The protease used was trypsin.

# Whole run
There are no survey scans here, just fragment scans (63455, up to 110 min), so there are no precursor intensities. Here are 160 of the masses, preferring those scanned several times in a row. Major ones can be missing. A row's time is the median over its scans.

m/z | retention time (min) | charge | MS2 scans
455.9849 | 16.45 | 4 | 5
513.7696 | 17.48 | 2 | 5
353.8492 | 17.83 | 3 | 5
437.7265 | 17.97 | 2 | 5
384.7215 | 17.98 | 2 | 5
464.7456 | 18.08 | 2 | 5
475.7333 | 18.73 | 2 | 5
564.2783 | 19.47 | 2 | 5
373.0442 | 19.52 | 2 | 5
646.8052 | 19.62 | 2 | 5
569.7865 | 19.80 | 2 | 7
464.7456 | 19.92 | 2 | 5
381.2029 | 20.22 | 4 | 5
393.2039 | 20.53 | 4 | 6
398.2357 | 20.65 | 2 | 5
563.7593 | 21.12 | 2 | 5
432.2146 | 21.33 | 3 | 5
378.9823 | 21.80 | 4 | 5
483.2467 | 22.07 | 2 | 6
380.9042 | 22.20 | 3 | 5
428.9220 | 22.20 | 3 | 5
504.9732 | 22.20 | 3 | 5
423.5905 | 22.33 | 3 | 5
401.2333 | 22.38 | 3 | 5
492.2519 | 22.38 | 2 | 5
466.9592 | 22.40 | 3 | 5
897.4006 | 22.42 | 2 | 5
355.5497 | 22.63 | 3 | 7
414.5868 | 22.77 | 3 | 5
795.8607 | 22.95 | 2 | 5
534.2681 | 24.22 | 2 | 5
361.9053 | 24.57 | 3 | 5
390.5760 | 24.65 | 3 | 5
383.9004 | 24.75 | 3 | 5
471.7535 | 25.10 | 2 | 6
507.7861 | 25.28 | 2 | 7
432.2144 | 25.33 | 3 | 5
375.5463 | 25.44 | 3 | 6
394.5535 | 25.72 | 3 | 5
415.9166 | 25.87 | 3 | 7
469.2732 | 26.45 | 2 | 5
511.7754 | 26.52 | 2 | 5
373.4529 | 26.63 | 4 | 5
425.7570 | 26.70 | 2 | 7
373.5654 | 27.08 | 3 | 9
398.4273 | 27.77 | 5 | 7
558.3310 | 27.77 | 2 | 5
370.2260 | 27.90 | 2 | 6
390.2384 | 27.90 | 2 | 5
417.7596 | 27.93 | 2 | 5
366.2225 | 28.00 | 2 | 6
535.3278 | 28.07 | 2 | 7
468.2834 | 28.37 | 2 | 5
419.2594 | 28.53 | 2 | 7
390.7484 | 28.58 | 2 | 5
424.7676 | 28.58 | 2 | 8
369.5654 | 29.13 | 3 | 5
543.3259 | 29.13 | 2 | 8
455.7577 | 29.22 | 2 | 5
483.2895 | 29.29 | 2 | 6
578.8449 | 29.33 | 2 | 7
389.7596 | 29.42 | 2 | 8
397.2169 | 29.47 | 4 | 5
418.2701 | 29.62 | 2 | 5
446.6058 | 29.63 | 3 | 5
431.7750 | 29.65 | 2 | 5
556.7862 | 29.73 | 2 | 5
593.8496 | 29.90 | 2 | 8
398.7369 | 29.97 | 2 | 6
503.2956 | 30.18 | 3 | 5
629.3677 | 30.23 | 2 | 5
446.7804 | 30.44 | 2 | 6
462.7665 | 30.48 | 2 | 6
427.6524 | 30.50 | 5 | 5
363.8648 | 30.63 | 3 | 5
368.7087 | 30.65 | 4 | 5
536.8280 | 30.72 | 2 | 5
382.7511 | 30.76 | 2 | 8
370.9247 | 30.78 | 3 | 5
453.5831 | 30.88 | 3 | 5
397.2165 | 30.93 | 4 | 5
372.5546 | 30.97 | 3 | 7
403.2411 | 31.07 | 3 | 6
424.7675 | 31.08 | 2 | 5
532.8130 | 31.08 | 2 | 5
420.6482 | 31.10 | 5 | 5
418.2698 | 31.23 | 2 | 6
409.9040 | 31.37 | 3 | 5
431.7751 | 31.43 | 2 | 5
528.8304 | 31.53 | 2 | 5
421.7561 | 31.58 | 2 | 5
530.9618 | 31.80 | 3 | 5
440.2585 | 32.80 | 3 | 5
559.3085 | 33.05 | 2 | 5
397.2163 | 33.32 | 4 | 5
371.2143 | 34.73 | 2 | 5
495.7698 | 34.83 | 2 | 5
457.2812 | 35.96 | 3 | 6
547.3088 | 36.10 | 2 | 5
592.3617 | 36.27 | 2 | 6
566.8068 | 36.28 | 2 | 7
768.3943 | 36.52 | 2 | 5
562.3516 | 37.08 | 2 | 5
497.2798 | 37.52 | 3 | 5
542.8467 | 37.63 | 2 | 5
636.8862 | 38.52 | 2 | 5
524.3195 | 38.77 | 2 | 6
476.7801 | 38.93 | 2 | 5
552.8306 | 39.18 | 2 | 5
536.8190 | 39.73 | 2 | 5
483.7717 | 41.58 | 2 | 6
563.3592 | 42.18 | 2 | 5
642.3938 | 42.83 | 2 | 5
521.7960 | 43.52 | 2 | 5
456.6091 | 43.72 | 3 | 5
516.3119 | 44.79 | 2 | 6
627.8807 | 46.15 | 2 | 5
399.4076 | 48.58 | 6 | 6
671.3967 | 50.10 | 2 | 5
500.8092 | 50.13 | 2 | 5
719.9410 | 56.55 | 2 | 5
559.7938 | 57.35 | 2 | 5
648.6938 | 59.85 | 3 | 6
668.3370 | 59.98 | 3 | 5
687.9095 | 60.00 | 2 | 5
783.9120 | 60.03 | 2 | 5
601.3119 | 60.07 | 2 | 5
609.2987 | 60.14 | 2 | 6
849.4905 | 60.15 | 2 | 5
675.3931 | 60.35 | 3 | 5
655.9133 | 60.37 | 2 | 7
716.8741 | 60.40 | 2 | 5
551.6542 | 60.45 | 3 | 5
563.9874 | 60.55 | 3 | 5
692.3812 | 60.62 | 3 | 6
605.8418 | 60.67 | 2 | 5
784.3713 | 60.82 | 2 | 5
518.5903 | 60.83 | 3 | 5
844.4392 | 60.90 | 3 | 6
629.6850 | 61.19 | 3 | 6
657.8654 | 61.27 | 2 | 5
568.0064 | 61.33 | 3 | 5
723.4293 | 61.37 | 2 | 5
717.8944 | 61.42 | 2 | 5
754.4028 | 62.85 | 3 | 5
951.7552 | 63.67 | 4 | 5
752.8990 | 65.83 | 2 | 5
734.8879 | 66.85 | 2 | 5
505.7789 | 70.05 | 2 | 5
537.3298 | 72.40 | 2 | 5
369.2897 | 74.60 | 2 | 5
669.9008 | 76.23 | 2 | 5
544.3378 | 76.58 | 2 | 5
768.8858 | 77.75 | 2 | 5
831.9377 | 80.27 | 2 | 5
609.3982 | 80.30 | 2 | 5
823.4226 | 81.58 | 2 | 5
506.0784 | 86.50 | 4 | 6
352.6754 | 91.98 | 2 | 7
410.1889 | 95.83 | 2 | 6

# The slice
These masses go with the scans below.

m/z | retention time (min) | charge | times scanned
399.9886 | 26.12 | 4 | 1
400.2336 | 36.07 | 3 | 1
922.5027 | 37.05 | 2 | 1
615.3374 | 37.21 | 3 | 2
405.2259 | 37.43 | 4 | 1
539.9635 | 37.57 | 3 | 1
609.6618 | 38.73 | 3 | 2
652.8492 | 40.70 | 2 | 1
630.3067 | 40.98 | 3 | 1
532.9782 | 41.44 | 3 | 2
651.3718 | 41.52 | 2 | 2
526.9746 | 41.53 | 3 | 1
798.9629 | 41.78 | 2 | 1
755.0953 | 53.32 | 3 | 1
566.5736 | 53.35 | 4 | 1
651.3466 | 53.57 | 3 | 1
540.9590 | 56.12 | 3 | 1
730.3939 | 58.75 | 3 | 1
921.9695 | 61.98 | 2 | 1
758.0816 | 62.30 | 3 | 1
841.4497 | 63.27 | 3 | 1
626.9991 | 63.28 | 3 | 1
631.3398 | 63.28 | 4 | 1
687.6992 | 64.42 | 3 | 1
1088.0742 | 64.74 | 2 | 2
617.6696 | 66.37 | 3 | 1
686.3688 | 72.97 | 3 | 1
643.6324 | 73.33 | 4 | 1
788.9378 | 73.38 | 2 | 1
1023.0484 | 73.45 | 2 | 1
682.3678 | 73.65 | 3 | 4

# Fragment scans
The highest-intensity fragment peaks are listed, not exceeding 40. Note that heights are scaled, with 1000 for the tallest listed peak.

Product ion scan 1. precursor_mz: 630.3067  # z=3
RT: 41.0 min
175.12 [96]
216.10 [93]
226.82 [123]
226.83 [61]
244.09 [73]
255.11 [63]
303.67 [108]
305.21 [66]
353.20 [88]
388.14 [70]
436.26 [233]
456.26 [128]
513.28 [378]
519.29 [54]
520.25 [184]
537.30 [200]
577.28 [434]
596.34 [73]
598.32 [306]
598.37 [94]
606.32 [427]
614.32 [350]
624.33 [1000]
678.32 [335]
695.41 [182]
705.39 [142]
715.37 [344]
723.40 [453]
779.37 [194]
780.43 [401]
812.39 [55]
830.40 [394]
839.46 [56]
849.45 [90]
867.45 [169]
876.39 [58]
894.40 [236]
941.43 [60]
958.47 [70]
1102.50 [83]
First choice: [TMTpro]-MTSVGSQDTTGPM[Oxidation]TR
Estimated probability: 0.99
Matched peaks: b3 = 624.33, b4 = 723.40, y5 = 577.28, b3-H2O = 606.32, b5 = 780.43, y8-CH4SO = 830.40, y5-CH4SO = 513.28, y6-CH4SO = 614.32, y7-CH4SO = 715.37, y6 = 678.32, y8 = 894.40, b1 = 436.26, b2 = 537.30, y7 = 779.37, y4 = 520.25, a4 = 695.41, b6 = 867.45, b4-H2O = 705.39, y4-CH4SO = 456.26, y1 = 175.12, internal SQ = 216.10, b6-H2O = 849.45, y11-CH4SO = 1102.50, a3 = 596.34, internal QD = 244.09, internal GSQD = 388.14, cleaved tag = 305.21, y8-H2O = 876.39, a6 = 839.46, b2-H2O = 519.29

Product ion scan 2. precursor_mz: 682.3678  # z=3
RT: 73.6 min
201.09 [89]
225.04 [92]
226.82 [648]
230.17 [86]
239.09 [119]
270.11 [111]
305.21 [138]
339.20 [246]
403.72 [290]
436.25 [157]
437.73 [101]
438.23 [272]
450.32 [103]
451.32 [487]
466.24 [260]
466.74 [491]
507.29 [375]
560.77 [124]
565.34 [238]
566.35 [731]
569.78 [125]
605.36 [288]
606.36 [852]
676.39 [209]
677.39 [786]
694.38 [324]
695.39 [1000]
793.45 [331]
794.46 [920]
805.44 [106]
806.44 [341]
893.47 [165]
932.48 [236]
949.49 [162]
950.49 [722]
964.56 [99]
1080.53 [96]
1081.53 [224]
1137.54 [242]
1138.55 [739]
First choice: [TMTpro]-MAVAESGMGIVEDK[TMTpro]
Estimated probability: 0.99
Matched peaks: y3 = 695.39, y4 = 794.46, b3 = 606.36, b4 = 677.39, b9 = 1138.55, y2 = 566.35, b7 = 950.49, y1 = 451.32, b2 = 507.29, b5 = 806.44, b7-H2O = 932.48, b8 = 1081.53, b6 = 893.47, b1 = 436.25, cleaved tag = 305.21, y6 = 964.56, internal AE = 201.09

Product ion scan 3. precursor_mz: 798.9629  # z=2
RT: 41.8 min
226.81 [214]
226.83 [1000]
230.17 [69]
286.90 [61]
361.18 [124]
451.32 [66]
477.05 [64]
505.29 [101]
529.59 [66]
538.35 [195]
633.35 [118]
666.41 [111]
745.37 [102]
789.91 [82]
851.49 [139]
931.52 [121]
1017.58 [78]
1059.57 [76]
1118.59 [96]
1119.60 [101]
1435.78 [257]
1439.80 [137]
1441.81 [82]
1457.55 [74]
First choice: [TMTpro]-AEQINAQSK[TMTpro]
Estimated probability: 0.99
Matched peaks: y2 = 538.35, y5 = 851.49, b6 = 931.52, b3 = 633.35, y3 = 666.41, b2 = 505.29, b7 = 1059.57, y1 = 451.32

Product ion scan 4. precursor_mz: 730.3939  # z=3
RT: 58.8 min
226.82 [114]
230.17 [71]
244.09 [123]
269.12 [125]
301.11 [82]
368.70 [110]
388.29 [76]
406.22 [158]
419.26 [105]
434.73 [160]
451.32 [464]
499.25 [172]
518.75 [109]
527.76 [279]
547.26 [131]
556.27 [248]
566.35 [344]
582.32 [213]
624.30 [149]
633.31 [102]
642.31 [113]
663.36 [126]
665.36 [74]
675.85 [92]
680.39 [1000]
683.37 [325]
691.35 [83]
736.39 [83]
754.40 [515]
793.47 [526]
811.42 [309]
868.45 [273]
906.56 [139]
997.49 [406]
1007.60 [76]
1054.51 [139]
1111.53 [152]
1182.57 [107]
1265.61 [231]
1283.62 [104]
First choice: [TMTpro]-NYTAGGEGGATLINDK[TMTpro]
Estimated probability: 0.99
Matched peaks: y3 = 680.39, y4 = 793.47, b4 = 754.40, y1 = 451.32, b7 = 997.49, y2 = 566.35, b3 = 683.37, b5 = 811.42, b6 = 868.45, b11-H2O = 1265.61, b2 = 582.32, b9 = 1111.53, y5 = 906.56, b8 = 1054.51, y3-NH3 = 663.36, internal GGE = 244.09, b10 = 1182.57, b1 = 419.26, b11 = 1283.62, b4-H2O = 736.39, internal GGEG = 301.11, y6 = 1007.60, b3-H2O = 665.36

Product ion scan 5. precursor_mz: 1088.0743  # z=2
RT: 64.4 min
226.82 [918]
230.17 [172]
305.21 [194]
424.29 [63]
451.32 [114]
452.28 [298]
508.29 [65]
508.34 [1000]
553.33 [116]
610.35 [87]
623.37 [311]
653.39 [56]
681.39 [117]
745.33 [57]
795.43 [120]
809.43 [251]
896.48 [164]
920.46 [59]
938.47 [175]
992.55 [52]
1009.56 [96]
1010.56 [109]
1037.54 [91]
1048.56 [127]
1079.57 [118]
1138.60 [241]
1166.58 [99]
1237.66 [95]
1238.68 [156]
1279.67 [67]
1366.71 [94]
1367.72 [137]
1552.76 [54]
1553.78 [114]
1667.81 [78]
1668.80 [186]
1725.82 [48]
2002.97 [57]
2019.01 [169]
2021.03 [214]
First choice: [TMTpro]-FTGANTLEVEGEN[Deamidated]GK[TMTpro]
Estimated probability: 0.99
Matched peaks: y2 = 508.34, y3 = 623.37, b1 = 452.28, y5 = 809.43, b8 = 1138.60, cleaved tag = 305.21, y6 = 938.47, b6 = 896.48, b10 M+1 = 1367.72, b5 = 795.43, p-NH3(2+) = 1079.57, b4 = 681.39, b2 = 553.33, y1 = 451.32, b7 M+1 = 1010.56, y8 = 1166.58, b7 = 1009.56, b9 = 1237.66, b10 = 1366.71, y7 = 1037.54, b3 = 610.35, b13 = 1667.81, y9 = 1279.67, a1 = 424.29, y6-H2O = 920.46, a4 = 653.39, b12 = 1552.76

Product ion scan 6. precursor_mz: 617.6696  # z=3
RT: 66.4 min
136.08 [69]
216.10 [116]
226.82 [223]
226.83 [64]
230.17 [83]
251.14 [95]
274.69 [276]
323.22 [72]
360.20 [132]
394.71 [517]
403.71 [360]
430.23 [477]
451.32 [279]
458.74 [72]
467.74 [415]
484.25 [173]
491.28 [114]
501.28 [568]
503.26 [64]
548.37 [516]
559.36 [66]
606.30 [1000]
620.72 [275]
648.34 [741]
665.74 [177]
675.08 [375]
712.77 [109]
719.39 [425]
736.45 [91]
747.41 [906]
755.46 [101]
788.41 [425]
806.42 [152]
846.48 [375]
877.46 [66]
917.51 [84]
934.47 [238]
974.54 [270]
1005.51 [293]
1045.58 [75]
First choice: [TMTpro]-GEDISAGAVVFPAGTR
Estimated probability: 0.99
Matched peaks: b3 = 606.30, y7 = 747.41, y6 = 648.34, y5 = 501.28, b5-H2O = 788.41, b4 = 719.39, y8 = 846.48, b8 = 1005.51, y10 = 974.54, b7 = 934.47, y5-NH3 = 484.25, b5 = 806.42, internal SAG = 216.10, b2 = 491.28, y5(2+) = 251.14, y9 = 917.51, y11 = 1045.58, b6 = 877.46

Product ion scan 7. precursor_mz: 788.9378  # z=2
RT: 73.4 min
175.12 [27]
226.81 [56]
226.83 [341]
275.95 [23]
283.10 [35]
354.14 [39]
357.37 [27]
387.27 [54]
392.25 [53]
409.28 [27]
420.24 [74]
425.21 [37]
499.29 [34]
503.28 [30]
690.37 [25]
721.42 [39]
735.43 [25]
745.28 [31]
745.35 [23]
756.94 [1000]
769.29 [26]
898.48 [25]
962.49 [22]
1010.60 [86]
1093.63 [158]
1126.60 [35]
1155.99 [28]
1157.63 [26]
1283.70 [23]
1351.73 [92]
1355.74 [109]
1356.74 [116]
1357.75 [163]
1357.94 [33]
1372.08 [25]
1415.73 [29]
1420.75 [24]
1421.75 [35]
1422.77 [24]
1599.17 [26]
First choice: [TMTpro]-DM[Oxidation]PNALVEVLR
Estimated probability: 0.90
Matched peaks: p-CH4SO(2+) = 756.94, y10-CH4SO = 1093.63, y9 = 1010.60, b1 = 420.24, y3 = 387.27, a1 = 392.25, b8-CH4SO = 1126.60, y4-NH3 = 499.29, b2-CH4SO = 503.28, y1 = 175.12, y10 = 1157.63, b6 = 962.49

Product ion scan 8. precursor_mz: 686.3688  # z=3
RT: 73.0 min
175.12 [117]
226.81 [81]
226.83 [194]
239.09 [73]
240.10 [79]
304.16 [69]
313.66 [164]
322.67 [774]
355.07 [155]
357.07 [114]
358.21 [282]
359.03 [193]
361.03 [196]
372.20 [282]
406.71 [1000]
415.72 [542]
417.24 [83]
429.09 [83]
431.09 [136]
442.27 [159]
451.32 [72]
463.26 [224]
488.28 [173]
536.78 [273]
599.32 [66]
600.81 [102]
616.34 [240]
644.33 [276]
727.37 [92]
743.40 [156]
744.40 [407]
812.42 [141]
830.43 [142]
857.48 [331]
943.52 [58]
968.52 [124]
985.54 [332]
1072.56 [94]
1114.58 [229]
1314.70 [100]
First choice: [TMTpro]-HSDVSLEQLQQALER
Estimated probability: 0.99
Matched peaks: b5-H2O(2+) = 406.71, b3(2+) = 322.67, b5(2+) = 415.72, y6 = 744.40, y8 = 985.54, y7 = 857.48, b4(2+) = 372.20, b3 = 644.33, b7(2+) = 536.78, y5 = 616.34, y9 = 1114.58, b6-H2O(2+) = 463.26, y4 = 488.28, b3-H2O(2+) = 313.66, b1 = 442.27, b4 = 743.40, b5 = 830.43, b5-H2O = 812.42, y8-NH3 = 968.52, y1 = 175.12, b8(2+) = 600.81, y11 = 1314.70, b7 = 1072.56, y6-NH3 = 727.37, y3 = 417.24, y2 = 304.16, y5-NH3 = 599.32, b6 = 943.52

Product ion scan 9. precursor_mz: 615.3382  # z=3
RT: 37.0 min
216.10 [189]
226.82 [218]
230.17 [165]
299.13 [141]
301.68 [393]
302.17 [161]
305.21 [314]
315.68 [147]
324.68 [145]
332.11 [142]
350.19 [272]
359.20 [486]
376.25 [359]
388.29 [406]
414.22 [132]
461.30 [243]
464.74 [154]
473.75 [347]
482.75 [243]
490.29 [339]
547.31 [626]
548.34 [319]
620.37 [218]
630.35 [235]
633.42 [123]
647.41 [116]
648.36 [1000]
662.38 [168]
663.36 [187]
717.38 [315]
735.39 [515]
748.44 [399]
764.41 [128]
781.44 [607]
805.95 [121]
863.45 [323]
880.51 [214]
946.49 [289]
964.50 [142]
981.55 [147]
First choice: [TMTpro]-ANGTSQTVK[TMTpro]DNT
Estimated probability: 0.99
Matched peaks: b4 = 648.36, b3 = 547.31, y4 = 781.44, b5 = 735.39, b9(2+) = 748.44, b1 = 376.25, b2 = 490.29, b6 = 863.45, internal K[TMTpro]D = 548.34, b5-H2O = 717.38, cleaved tag = 305.21, b7-H2O = 946.49, b4-H2O = 630.35, a4 = 620.37, y5 = 880.51, y2-H2O = 216.10, internal K[TMTpro]DN = 662.38, y6 = 981.55, y3-NH3 = 332.11, b7 = 964.50, y4-NH3 = 764.41, internal TVK[TMTpro] = 633.42, b10(2+) = 805.95

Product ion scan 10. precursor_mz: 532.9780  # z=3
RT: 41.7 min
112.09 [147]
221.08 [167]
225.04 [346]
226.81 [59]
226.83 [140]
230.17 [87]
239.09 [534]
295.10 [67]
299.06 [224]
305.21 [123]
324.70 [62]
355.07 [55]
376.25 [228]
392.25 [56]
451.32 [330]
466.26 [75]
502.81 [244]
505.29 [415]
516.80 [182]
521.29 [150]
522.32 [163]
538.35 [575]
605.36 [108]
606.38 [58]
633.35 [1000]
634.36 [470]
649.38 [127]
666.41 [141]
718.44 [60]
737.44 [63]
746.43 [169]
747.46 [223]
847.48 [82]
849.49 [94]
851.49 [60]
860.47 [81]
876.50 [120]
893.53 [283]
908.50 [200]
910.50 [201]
The same neutral mass as scan 3, in a different charge state and at about the same time. Shared peaks include that scan's b2, b3, y1, y2, y3 and y5.
First choice: [TMTpro]-AEQINAQSK[TMTpro]
Estimated probability: 0.99
Matched peaks: b3 = 633.35, y2 = 538.35, b2 = 505.29, y1 = 451.32, b1 = 376.25, b4 = 746.43, y3 = 666.41, y3-NH3 = 649.38, cleaved tag = 305.21, a3 = 605.36, b5 = 860.47, y4 = 737.44, y3-H2O(2+) = 324.70, y5 = 851.49, a4 = 718.44

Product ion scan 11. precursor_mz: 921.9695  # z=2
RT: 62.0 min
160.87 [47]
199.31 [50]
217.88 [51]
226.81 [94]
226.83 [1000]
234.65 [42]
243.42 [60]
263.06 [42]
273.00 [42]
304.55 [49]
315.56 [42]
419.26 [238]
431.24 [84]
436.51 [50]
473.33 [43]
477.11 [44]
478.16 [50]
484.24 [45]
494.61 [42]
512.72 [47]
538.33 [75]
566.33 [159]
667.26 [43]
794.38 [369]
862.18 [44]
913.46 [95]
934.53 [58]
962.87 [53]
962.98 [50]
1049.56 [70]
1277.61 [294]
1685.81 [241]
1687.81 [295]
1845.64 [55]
First choice: [TMTpro]-NFPGTLDYAEQQR
Estimated probability: 0.90
Matched peaks: y6 = 794.38, y11 = 1277.61, b1 = 419.26, b2 = 566.33, p-NH3(2+) = 913.46, y3 = 431.24, a2 = 538.33, b7 = 1049.56, b6 = 934.53, internal PGTLD = 484.24

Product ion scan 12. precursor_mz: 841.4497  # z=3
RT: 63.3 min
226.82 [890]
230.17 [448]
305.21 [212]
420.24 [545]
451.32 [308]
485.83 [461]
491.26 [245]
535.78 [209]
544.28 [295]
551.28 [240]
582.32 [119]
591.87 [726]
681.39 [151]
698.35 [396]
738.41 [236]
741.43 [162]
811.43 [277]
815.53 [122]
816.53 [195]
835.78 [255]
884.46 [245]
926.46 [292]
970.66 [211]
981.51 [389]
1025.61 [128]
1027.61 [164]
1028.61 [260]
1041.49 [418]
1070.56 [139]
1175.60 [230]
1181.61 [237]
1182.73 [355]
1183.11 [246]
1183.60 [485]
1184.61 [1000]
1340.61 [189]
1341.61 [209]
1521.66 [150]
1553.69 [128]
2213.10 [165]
First choice: [TMTpro]-DMFLDDQGNPDSK[TMTpro]K[TMTpro]
Estimated probability: 0.99
Matched peaks: y5(2+) = 591.87, b1 = 420.24, y3(2+) = 485.83, b6 = 1041.49, b3 = 698.35, y5 = 1182.73, y1 = 451.32, b5 = 926.46, b4 = 811.43, p-NH3(3+) = 835.78, b2 = 551.28, cleaved tag = 305.21, y3 = 970.66, b9 M+1 = 1341.61, b9 = 1340.61, y8(2+) = 741.43

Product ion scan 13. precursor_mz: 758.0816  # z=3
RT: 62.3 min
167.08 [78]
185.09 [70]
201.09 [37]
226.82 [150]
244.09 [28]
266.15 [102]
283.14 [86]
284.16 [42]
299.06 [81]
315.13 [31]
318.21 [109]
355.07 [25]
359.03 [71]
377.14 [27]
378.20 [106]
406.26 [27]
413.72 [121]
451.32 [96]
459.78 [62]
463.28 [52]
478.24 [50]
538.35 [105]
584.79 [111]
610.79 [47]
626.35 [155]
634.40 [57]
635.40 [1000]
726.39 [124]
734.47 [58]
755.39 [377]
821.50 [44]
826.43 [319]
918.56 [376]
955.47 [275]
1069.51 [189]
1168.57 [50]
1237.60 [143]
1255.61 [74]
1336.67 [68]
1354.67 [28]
First choice: [TMTpro]-TGYEAENVSVPSVPSK[TMTpro]
Estimated probability: 0.99
Matched peaks: y3 = 635.40, b4 = 755.39, y6 = 918.56, b5 = 826.43, b6 = 955.47, b7 = 1069.51, b3 = 626.35, b9-H2O = 1237.60, y3(2+) = 318.21, y2 = 538.35, internal SVP-H2O = 266.15, y1 = 451.32, internal PS-H2O = 167.08, b9 = 1255.61, internal PS = 185.09, b10-H2O = 1336.67, y6(2+) = 459.78, y4 = 734.47, b2 = 463.28, b8 = 1168.57, y5 = 821.50, internal SVP = 284.16, internal EA = 201.09, internal AEN = 315.13, internal EN = 244.09, b10 = 1354.67, b1 = 406.26

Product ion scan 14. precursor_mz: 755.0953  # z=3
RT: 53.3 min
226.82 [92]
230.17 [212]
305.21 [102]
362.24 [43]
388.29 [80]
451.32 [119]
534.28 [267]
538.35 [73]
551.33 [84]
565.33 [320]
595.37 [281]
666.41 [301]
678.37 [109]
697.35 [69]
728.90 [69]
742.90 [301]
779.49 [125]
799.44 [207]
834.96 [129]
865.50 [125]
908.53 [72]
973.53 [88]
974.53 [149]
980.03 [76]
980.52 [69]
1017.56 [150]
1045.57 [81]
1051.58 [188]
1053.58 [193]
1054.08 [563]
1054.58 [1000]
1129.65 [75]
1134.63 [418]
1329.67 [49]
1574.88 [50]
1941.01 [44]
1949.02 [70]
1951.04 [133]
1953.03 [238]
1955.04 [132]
First choice: [TMTpro]-GGDYK[TMTpro]PEEIAGSK[TMTpro]
Estimated probability: 0.99
Matched peaks: y8 = 1134.63, b5(2+) = 565.33, b8(2+) = 742.90, y4 = 666.41, y3 = 595.37, b3 = 534.28, b9(2+) = 799.44, b10(2+) = 834.96, y5 = 779.49, y10(2+) = 865.50, y1 = 451.32, b7(2+) = 678.37, cleaved tag = 305.21, b5 = 1129.65, y2 = 538.35, y6 = 908.53, b4 = 697.35, b1 = 362.24

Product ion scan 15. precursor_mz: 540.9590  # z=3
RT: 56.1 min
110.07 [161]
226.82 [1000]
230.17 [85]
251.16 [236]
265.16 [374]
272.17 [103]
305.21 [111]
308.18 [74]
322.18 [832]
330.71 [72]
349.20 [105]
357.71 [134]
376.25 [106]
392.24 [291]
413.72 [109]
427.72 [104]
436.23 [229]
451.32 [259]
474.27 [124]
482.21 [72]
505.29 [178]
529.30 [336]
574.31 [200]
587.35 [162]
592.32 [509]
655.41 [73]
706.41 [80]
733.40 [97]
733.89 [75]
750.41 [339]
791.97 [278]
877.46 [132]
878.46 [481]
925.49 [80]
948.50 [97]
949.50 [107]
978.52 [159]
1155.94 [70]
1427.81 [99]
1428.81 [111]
First choice: [TMTpro]-SHNVEYLLGER
Estimated probability: 0.99
Matched peaks: b3(2+) = 322.18, b2(2+) = 265.16, y6 = 750.41, b2 = 529.30, b1 = 392.24, b5(2+) = 436.23, b7(2+) = 574.31, y5 = 587.35, H immonium = 110.07, y8 = 978.52, y4 = 474.27, cleaved tag = 305.21, b5-NH3(2+) = 427.72, y6-NH3 = 733.40

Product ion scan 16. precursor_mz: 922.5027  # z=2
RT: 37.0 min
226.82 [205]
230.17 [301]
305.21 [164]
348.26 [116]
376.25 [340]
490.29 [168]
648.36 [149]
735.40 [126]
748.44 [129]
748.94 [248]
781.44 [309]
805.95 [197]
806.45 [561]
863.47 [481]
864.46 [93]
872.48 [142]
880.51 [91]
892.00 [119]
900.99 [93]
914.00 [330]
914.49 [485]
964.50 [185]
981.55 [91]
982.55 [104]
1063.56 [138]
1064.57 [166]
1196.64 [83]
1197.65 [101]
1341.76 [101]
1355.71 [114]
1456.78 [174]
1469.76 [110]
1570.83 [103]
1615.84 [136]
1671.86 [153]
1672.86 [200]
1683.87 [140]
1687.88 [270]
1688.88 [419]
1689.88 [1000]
Same neutral mass as scan 9, at another charge and at about the same time. Recurring here: scan 9's b4, b5, b7, b9(2+), b10(2+), y4, y5 and y6.
First choice: [TMTpro]-ANGTSQTVK[TMTpro]DNT
Estimated probability: 0.99
Matched peaks: p-NH3(2+) M+1 = 914.49, b1 = 376.25, p-NH3(2+) = 914.00, y4 = 781.44, b10(2+) = 805.95, b7 = 964.50, b2 = 490.29, b8 M+1 = 1064.57, cleaved tag = 305.21, b4 = 648.36, b8 = 1063.56, b9(2+) = 748.44, b5 = 735.40, a1 = 348.26, y6 M+1 = 982.55, y8 M+1 = 1197.65, y6 = 981.55, y5 = 880.51, y8 = 1196.64

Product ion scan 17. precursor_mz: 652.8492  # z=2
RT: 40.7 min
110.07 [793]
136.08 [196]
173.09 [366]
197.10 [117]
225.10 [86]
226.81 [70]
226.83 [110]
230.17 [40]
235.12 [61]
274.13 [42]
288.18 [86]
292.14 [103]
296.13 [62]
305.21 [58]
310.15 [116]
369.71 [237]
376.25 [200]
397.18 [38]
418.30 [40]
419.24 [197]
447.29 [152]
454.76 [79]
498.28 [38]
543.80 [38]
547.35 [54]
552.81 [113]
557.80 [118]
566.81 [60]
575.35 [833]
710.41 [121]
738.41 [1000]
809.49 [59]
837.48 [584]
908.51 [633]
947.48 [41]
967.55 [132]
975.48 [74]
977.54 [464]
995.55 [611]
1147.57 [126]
First choice: [TMTpro]-AAQYVASHPG
Estimated probability: 0.99
Matched peaks: b4 = 738.41, b3 = 575.35, H immonium = 110.07, b6 = 908.51, b7 = 995.55, b5 = 837.48, b7-H2O = 977.54, y2 = 173.09, b1 = 376.25, Y immonium = 136.08, b2 = 447.29, a7 = 967.55, a4 = 710.41, b8-H2O(2+) = 557.80, internal SH-CO = 197.10, y3 = 310.15, y3-H2O = 292.14, internal SH = 225.10, internal ASH = 296.13, internal HP = 235.12, b8(2+) = 566.81, a5 = 809.49, cleaved tag = 305.21, a3 = 547.35, y4 = 397.18

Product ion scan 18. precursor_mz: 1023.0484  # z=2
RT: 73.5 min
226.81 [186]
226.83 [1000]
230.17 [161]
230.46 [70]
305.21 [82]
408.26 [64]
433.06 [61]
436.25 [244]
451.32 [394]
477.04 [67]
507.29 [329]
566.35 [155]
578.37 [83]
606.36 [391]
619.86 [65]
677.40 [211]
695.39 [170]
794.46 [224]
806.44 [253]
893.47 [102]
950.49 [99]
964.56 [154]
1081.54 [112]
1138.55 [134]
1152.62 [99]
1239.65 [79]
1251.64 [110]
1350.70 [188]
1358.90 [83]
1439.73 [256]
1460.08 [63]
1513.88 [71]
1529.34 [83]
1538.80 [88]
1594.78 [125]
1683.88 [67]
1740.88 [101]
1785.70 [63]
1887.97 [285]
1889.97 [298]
The same neutral mass as scan 2, in a different charge state and at about the same time. Shared peaks include scan 2's b7, b8, b9, y1, y2, y3, y4 and y6.
First choice: [TMTpro]-MAVAESGMGIVEDK[TMTpro]
Estimated probability: 0.99
Matched peaks: y1 = 451.32, b3 = 606.36, b2 = 507.29, y11 = 1439.73, b5 = 806.44, b1 = 436.25, y4 = 794.46, b4 = 677.40, b11 = 1350.70, y3 = 695.39, y2 = 566.35, y6 = 964.56, b9 = 1138.55, b13 = 1594.78, b8 = 1081.54, b10 = 1251.64, b6 = 893.47, b7 = 950.49, y8 = 1152.62, y12 = 1538.80, a3 = 578.37, cleaved tag = 305.21, y9 = 1239.65, a1 = 408.26

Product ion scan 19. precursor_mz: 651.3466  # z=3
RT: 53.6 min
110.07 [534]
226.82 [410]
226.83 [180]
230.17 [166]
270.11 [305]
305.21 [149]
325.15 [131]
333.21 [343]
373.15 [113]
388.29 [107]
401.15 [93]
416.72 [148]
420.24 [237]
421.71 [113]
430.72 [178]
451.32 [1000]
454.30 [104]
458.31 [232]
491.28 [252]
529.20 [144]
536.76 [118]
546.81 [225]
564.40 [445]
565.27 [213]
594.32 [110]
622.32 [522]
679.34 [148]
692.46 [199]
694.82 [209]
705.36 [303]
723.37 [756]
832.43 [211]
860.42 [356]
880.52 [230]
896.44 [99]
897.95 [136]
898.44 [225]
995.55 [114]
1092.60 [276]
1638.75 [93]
First choice: [TMTpro]-DAMTHPDGMQIK[TMTpro]
Estimated probability: 0.99
Matched peaks: y1 = 451.32, b4 = 723.37, H immonium = 110.07, b3 = 622.32, y2 = 564.40, b5 = 860.42, internal PDG = 270.11, b4-H2O = 705.36, y7 = 1092.60, b2 = 491.28, b1 = 420.24, y5 = 880.52, y7(2+) = 546.81, b8(2+) = 565.27, a5 = 832.43, b10(2+) = 694.82, y3 = 692.46, b5(2+) = 430.72, cleaved tag = 305.21, internal PDGMQ = 529.20, b7(2+) = 536.76, y6 = 995.55, b5-H2O(2+) = 421.71, a3 = 594.32, internal PDGM = 401.15

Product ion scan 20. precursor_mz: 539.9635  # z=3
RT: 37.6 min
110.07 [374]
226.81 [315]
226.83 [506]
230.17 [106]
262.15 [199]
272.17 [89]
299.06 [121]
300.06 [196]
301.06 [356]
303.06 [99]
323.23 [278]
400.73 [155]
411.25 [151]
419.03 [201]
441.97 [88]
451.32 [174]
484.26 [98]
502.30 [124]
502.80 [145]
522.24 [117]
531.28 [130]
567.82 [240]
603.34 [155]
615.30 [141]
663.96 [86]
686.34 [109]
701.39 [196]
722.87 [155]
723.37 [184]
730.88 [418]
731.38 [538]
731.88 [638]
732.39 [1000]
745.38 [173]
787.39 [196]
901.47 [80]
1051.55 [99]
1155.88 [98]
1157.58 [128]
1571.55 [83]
First choice: [TMTpro]-RAGEITAMAHTR
Estimated probability: 0.99
Matched peaks: H immonium = 110.07, b8(2+) = 567.82, y7 = 787.39, b4-NH3 = 701.39, b9(2+) = 603.34, b7(2+) M+1 = 502.80, y5 = 615.30, y11 = 1157.58, b7(2+) = 502.30, y6 = 686.34, y4 = 484.26

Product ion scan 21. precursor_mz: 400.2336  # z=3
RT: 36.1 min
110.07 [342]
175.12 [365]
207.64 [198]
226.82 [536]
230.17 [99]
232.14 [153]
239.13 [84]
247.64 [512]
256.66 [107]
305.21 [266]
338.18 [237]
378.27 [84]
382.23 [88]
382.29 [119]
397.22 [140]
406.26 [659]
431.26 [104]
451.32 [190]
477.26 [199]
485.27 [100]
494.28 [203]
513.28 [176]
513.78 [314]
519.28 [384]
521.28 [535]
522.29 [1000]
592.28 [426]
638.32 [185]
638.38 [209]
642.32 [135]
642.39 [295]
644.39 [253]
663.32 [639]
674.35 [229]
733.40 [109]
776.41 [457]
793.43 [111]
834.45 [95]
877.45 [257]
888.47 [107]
First choice: [TMTpro]-TLADRYR
Estimated probability: 0.65
Matched peaks: b1 = 406.26, y5-NH3 = 663.32, y3(2+) = 247.64, y6-NH3 = 776.41, y4-NH3 = 592.28, y1 = 175.12, cleaved tag = 305.21, y2 = 338.18, y3 = 494.28, y3-NH3 = 477.26, y6(2+) = 397.22, y6 = 793.43, b5(2+) = 431.26, y3-NH3(2+) = 239.13, a1 = 378.27

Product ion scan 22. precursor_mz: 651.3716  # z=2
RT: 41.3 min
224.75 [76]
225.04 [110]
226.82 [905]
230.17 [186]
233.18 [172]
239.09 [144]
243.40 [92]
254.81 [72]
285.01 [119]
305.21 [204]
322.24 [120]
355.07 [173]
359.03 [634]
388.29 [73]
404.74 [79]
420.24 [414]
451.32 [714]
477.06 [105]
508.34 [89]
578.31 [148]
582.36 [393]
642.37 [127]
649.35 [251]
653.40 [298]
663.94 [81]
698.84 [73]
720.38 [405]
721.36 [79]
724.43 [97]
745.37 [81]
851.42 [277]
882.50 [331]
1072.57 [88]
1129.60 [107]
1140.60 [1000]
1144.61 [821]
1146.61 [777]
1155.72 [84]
First choice: [TMTpro]-N[Deamidated]GTAAMK[TMTpro]
Estimated probability: 0.99
Matched peaks: y1 = 451.32, b1 = 420.24, b5 = 720.38, y2 = 582.36, y6 = 882.50, y3 = 653.40, b6 = 851.42, b4 = 649.35, cleaved tag = 305.21, b3 = 578.31, p-H2O(2+) = 642.37, y4 = 724.43

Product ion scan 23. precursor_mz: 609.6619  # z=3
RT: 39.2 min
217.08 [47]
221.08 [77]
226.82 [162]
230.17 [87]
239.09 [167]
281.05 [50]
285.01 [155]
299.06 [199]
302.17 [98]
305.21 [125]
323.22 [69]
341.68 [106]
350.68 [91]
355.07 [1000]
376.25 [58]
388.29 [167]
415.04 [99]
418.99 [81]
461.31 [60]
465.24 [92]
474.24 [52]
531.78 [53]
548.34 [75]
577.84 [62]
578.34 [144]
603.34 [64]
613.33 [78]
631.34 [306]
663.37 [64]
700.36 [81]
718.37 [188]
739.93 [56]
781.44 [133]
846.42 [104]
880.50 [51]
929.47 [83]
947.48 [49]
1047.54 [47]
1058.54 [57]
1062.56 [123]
Compared with scan 16, the neutral mass is about 17.03 Da lighter. The peaks in common include that scan's b1, y4 and y5. Shifted by that mass, divided by the ion's charge: scan 16's b4 to 631.34, b5 to 718.37, b7 to 947.48, b9(2+) to 739.93.
First choice: [TMTpro]-AN[Ammonia-loss]GTSQTVK[TMTpro]DNT
Estimated probability: 0.70
Matched peaks: b4 = 631.34, b5 = 718.37, y4 = 781.44, cleaved tag = 305.21, b6 = 846.42, b7-H2O = 929.47, b5-H2O = 700.36, b4-H2O = 613.33, a4 = 603.34, b1 = 376.25, b9(2+) = 739.93, y5 = 880.50, b7 = 947.48, y2-NH3 = 217.08

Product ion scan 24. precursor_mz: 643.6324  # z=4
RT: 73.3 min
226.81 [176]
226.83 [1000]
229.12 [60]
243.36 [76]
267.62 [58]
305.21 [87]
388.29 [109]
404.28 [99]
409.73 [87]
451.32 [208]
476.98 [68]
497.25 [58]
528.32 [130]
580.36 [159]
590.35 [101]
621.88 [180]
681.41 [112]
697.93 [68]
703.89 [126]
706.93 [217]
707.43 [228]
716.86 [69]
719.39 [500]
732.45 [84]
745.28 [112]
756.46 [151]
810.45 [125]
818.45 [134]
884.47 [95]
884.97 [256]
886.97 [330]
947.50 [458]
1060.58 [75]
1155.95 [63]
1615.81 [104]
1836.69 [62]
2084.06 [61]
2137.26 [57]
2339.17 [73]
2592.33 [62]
First choice: [TMTpro]-VGEEVEIVGIK[TMTpro]ETQ[Deamidated]K[TMTpro]
Estimated probability: 0.99
Matched peaks: b4 = 719.39, b6 = 947.50, y7(2+) M+1 = 707.43, y7(2+) = 706.93, y1 = 451.32, y5(2+) = 621.88, y2 = 580.36, y8(2+) = 756.46, b5 = 818.45, y4 = 810.45, y3 = 681.41, b3 = 590.35, b1 = 404.28, cleaved tag = 305.21, internal GIK[TMTpro]E = 732.45, b7 = 1060.58, y7-H2O(2+) = 697.93, internal EV = 229.12

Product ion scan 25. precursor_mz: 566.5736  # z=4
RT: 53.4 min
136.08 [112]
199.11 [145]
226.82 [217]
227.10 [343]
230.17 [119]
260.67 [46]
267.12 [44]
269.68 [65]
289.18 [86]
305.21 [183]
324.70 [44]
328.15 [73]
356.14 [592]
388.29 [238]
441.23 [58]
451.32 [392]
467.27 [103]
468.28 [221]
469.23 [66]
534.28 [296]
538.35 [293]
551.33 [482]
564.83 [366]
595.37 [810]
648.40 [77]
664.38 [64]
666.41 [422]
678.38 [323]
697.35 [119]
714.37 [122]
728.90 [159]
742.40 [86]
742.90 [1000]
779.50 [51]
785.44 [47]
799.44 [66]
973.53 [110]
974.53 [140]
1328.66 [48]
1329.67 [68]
Same neutral mass as scan 14, in a different charge state and at about the same time. The peaks in common include that scan's b7(2+), b8(2+), b9(2+), y1, y2, y3, y4 and y5.
First choice: [TMTpro]-GGDYK[TMTpro]PEEIAGSK[TMTpro]
Estimated probability: 0.99
Matched peaks: b8(2+) = 742.90, y3 = 595.37, internal PEE = 356.14, y4 = 666.41, y1 = 451.32, internal PE = 227.10, b7(2+) = 678.38, b3 = 534.28, y2 = 538.35, cleaved tag = 305.21, internal PE-CO = 199.11, b4 = 697.35, Y immonium = 136.08, y3-H2O(2+) = 289.18, y4-H2O = 648.40, internal PEEI = 469.23, b9(2+) = 799.44, y2(2+) = 269.68, y5 = 779.50, y2-H2O(2+) = 260.67, y4-H2O(2+) = 324.70

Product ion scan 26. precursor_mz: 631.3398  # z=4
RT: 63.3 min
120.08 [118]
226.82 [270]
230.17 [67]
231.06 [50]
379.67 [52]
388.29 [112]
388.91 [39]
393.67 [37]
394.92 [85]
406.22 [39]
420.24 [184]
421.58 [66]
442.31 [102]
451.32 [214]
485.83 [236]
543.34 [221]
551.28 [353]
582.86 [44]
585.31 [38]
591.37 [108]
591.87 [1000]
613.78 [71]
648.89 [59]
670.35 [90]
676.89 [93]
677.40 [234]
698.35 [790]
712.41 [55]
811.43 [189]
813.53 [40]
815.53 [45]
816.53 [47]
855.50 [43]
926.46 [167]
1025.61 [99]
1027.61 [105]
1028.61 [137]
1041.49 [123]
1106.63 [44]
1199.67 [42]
The same neutral mass as scan 12, at another charge and at about the same time. Recurring here: scan 12's b2, b3, b4, b5, b6, y1, y3(2+) and y5(2+).
First choice: [TMTpro]-DMFLDDQGNPDSK[TMTpro]K[TMTpro]
Estimated probability: 0.99
Matched peaks: y5(2+) = 591.87, b3 = 698.35, b2 = 551.28, y3(2+) = 485.83, y7(2+) = 677.40, y4(2+) = 543.34, y1 = 451.32, b4 = 811.43, b1 = 420.24, b5 = 926.46, b6 = 1041.49, F immonium = 120.08, y2(2+) = 442.31, a3 = 670.35, y5(3+) = 394.92, y6(2+) = 648.89, internal DD = 231.06, y5-H2O(2+) = 582.86

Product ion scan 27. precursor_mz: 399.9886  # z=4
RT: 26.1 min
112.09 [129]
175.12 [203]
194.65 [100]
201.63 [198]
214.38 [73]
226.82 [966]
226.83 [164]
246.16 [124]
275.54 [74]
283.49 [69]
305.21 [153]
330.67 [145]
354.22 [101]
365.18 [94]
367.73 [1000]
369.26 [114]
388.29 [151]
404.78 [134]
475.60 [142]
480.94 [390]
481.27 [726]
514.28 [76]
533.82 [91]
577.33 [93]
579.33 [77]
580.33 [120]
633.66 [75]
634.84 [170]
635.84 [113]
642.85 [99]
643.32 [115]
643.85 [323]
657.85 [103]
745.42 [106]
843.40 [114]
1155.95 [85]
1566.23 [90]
First choice: [TMTpro]-K[TMTpro]AEEEARR
Estimated probability: 0.99
Matched peaks: y1 = 175.12, y3(2+) = 201.63, cleaved tag = 305.21, y5(2+) = 330.67, b2(2+) = 404.78, R-NH3 immonium = 112.09, y5-NH3 = 643.32, b1(2+) = 369.26, y7-NH3 = 843.40, b4(2+) = 533.82, y4-NH3 = 514.28

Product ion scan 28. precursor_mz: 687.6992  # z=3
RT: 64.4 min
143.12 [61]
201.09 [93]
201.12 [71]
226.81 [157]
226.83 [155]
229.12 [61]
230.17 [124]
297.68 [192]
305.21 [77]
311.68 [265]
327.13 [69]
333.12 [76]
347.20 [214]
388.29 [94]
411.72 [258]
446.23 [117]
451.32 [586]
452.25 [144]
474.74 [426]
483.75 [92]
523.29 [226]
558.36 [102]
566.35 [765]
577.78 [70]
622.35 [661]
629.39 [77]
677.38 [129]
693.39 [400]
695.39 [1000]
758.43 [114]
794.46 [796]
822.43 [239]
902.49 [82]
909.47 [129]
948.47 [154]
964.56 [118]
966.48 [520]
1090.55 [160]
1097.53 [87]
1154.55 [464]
Against scan 18, the neutral mass is about 15.99 Da heavier. Shared peaks include scan 18's y1, y2, y3, y4 and y6. Moved by the same mass: that scan's b1 to 452.25, b2 to 523.29, b3 to 622.35, b4 to 693.39, b5 to 822.43.
First choice: [TMTpro]-M[Oxidation]AVAESGMGIVEDK[TMTpro]
Estimated probability: 0.99
Matched peaks: y3 = 695.39, y4 = 794.46, y2 = 566.35, b3 = 622.35, y1 = 451.32, b7 = 966.48, b9 = 1154.55, b4 = 693.39, b5 = 822.43, b2 = 523.29, b9-CH4SO = 1090.55, b7-H2O = 948.47, b1 = 452.25, b6 = 909.47, y3-H2O = 677.38, y6 = 964.56, b5-CH4SO = 758.43, b3-CH4SO = 558.36, internal AE = 201.09, b8 = 1097.53, b7-CH4SO = 902.49, b4-CH4SO = 629.39, cleaved tag = 305.21, internal SGMG = 333.12, internal VE-CO = 201.12, internal VE = 229.12

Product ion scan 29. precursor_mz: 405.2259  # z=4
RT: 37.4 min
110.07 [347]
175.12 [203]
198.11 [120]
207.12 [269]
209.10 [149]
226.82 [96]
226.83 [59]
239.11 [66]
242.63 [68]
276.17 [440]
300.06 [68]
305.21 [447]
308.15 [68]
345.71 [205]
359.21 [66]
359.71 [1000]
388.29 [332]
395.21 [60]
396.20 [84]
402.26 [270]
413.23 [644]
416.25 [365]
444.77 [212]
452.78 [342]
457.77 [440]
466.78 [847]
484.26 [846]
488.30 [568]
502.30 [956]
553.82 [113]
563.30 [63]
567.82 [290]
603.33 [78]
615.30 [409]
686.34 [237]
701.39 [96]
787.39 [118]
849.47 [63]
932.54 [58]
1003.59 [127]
Same neutral mass as scan 20, in a different charge state and at about the same time. Recurring here: that scan's b7(2+), b8(2+), b9(2+), y4, y5, y6 and y7.
First choice: [TMTpro]-RAGEITAMAHTR
Estimated probability: 0.99
Matched peaks: b4(2+) = 359.71, b7(2+) = 502.30, b6(2+) = 466.78, y4 = 484.26, y3 = 413.23, cleaved tag = 305.21, y2 = 276.17, b6-H2O(2+) = 457.77, y5 = 615.30, b5(2+) = 416.25, H immonium = 110.07, b8(2+) = 567.82, y3(2+) = 207.12, y6 = 686.34, y1 = 175.12, internal AH = 209.10, b7 = 1003.59, y3-H2O(2+) = 198.11, y7 = 787.39, b4-NH3 = 701.39, y3-NH3 = 396.20, b9(2+) = 603.33, y4(2+) = 242.63, y5(2+) = 308.15, internal HT = 239.11, y3-H2O = 395.21, b6 = 932.54

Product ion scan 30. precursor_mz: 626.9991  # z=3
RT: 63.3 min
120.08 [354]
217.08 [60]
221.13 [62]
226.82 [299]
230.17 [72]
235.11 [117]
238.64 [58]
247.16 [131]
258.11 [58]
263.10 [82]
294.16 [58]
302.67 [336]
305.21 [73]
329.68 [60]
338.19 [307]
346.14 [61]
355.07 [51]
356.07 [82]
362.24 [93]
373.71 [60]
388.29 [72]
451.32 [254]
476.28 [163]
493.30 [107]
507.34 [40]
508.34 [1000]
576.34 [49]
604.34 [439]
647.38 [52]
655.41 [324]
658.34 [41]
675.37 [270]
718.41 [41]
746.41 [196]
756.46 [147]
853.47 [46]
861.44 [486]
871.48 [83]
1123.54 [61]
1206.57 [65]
First choice: [TMTpro]-GNQAADFDTFGK[TMTpro]
Estimated probability: 0.99
Matched peaks: y2 = 508.34, b6 = 861.44, b3 = 604.34, F immonium = 120.08, y3 = 655.41, b4 = 675.37, y1 = 451.32, b5 = 746.41, b2 = 476.28, y4 = 756.46, internal DF-CO = 235.11, b1 = 362.24, y5 = 871.48, internal DF = 263.10, cleaved tag = 305.21, b9-H2O = 1206.57, b8 = 1123.54, internal DT = 217.08, internal AAD = 258.11, a4 = 647.38, a3 = 576.34, y5-H2O = 853.47, a5 = 718.41, b4-NH3 = 658.34

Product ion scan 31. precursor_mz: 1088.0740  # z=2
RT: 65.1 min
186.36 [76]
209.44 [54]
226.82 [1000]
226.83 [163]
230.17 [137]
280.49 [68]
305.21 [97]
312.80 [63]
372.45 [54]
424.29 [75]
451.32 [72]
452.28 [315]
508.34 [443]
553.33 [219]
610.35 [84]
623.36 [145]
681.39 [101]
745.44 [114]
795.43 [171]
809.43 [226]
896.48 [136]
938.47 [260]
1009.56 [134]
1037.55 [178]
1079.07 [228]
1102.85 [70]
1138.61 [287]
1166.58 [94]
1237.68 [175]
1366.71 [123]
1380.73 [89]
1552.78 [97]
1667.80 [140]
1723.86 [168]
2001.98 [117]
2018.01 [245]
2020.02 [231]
Same precursor as scan 5. The peaks in common include that scan's b13, y1, y2, y3, y5, y6, y7 and y8.
First choice: [TMTpro]-FTGANTLEVEGEN[Deamidated]GK[TMTpro]
Estimated probability: 0.99
Matched peaks: y2 = 508.34, b1 = 452.28, b8 = 1138.61, y6 = 938.47, p-H2O(2+) = 1079.07, y5 = 809.43, b2 = 553.33, y7 = 1037.55, b9 = 1237.68, b5 = 795.43, y14 = 1723.86, y3 = 623.36, b13 = 1667.80, b6 = 896.48, b7 = 1009.56, b10 = 1366.71, b4 = 681.39, cleaved tag = 305.21, b12 = 1552.78, y8 = 1166.58, y10 = 1380.73, b3 = 610.35, a1 = 424.29, y1 = 451.32

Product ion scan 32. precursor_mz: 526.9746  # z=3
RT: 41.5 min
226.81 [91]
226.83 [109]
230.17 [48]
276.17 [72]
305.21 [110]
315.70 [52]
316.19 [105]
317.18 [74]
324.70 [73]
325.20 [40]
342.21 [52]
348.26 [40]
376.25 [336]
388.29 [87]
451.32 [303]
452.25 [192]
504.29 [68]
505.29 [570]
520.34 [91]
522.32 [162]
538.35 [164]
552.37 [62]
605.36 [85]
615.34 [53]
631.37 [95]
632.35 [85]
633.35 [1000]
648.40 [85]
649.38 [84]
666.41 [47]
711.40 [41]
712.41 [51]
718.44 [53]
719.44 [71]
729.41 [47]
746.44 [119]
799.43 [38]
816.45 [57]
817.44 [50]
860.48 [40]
First choice: no peptide assigned

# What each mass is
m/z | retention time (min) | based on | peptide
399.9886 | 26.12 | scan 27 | [TMTpro]-K[TMTpro]AEEEARR
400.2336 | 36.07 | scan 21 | [TMTpro]-TLADRYR (uncertain)
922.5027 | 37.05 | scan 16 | [TMTpro]-ANGTSQTVK[TMTpro]DNT
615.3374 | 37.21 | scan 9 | [TMTpro]-ANGTSQTVK[TMTpro]DNT
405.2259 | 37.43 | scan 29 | [TMTpro]-RAGEITAMAHTR
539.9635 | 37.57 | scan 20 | [TMTpro]-RAGEITAMAHTR
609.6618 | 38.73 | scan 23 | [TMTpro]-AN[Ammonia-loss]GTSQTVK[TMTpro]DNT (uncertain)
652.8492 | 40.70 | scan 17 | [TMTpro]-AAQYVASHPG
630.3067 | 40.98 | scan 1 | [TMTpro]-MTSVGSQDTTGPM[Oxidation]TR
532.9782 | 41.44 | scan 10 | [TMTpro]-AEQINAQSK[TMTpro]
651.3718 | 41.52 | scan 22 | [TMTpro]-N[Deamidated]GTAAMK[TMTpro]
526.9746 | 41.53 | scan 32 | unknown
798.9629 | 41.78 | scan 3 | [TMTpro]-AEQINAQSK[TMTpro]
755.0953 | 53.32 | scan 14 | [TMTpro]-GGDYK[TMTpro]PEEIAGSK[TMTpro]
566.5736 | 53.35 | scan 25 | [TMTpro]-GGDYK[TMTpro]PEEIAGSK[TMTpro]
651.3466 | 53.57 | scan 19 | [TMTpro]-DAMTHPDGMQIK[TMTpro]
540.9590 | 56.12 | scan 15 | [TMTpro]-SHNVEYLLGER
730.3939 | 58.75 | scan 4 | [TMTpro]-NYTAGGEGGATLINDK[TMTpro]
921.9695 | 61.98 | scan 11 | [TMTpro]-NFPGTLDYAEQQR
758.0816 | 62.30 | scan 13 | [TMTpro]-TGYEAENVSVPSVPSK[TMTpro]
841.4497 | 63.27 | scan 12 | [TMTpro]-DMFLDDQGNPDSK[TMTpro]K[TMTpro]
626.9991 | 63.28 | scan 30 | [TMTpro]-GNQAADFDTFGK[TMTpro]
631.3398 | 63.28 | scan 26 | [TMTpro]-DMFLDDQGNPDSK[TMTpro]K[TMTpro]
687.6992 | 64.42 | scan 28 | [TMTpro]-M[Oxidation]AVAESGMGIVEDK[TMTpro]
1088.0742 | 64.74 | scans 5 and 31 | [TMTpro]-FTGANTLEVEGEN[Deamidated]GK[TMTpro]
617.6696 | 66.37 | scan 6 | [TMTpro]-GEDISAGAVVFPAGTR
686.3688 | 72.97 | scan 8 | [TMTpro]-HSDVSLEQLQQALER
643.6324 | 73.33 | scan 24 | [TMTpro]-VGEEVEIVGIK[TMTpro]ETQ[Deamidated]K[TMTpro]
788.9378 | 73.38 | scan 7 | [TMTpro]-DM[Oxidation]PNALVEVLR
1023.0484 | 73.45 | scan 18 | [TMTpro]-MAVAESGMGIVEDK[TMTpro]
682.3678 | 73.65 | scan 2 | [TMTpro]-MAVAESGMGIVEDK[TMTpro]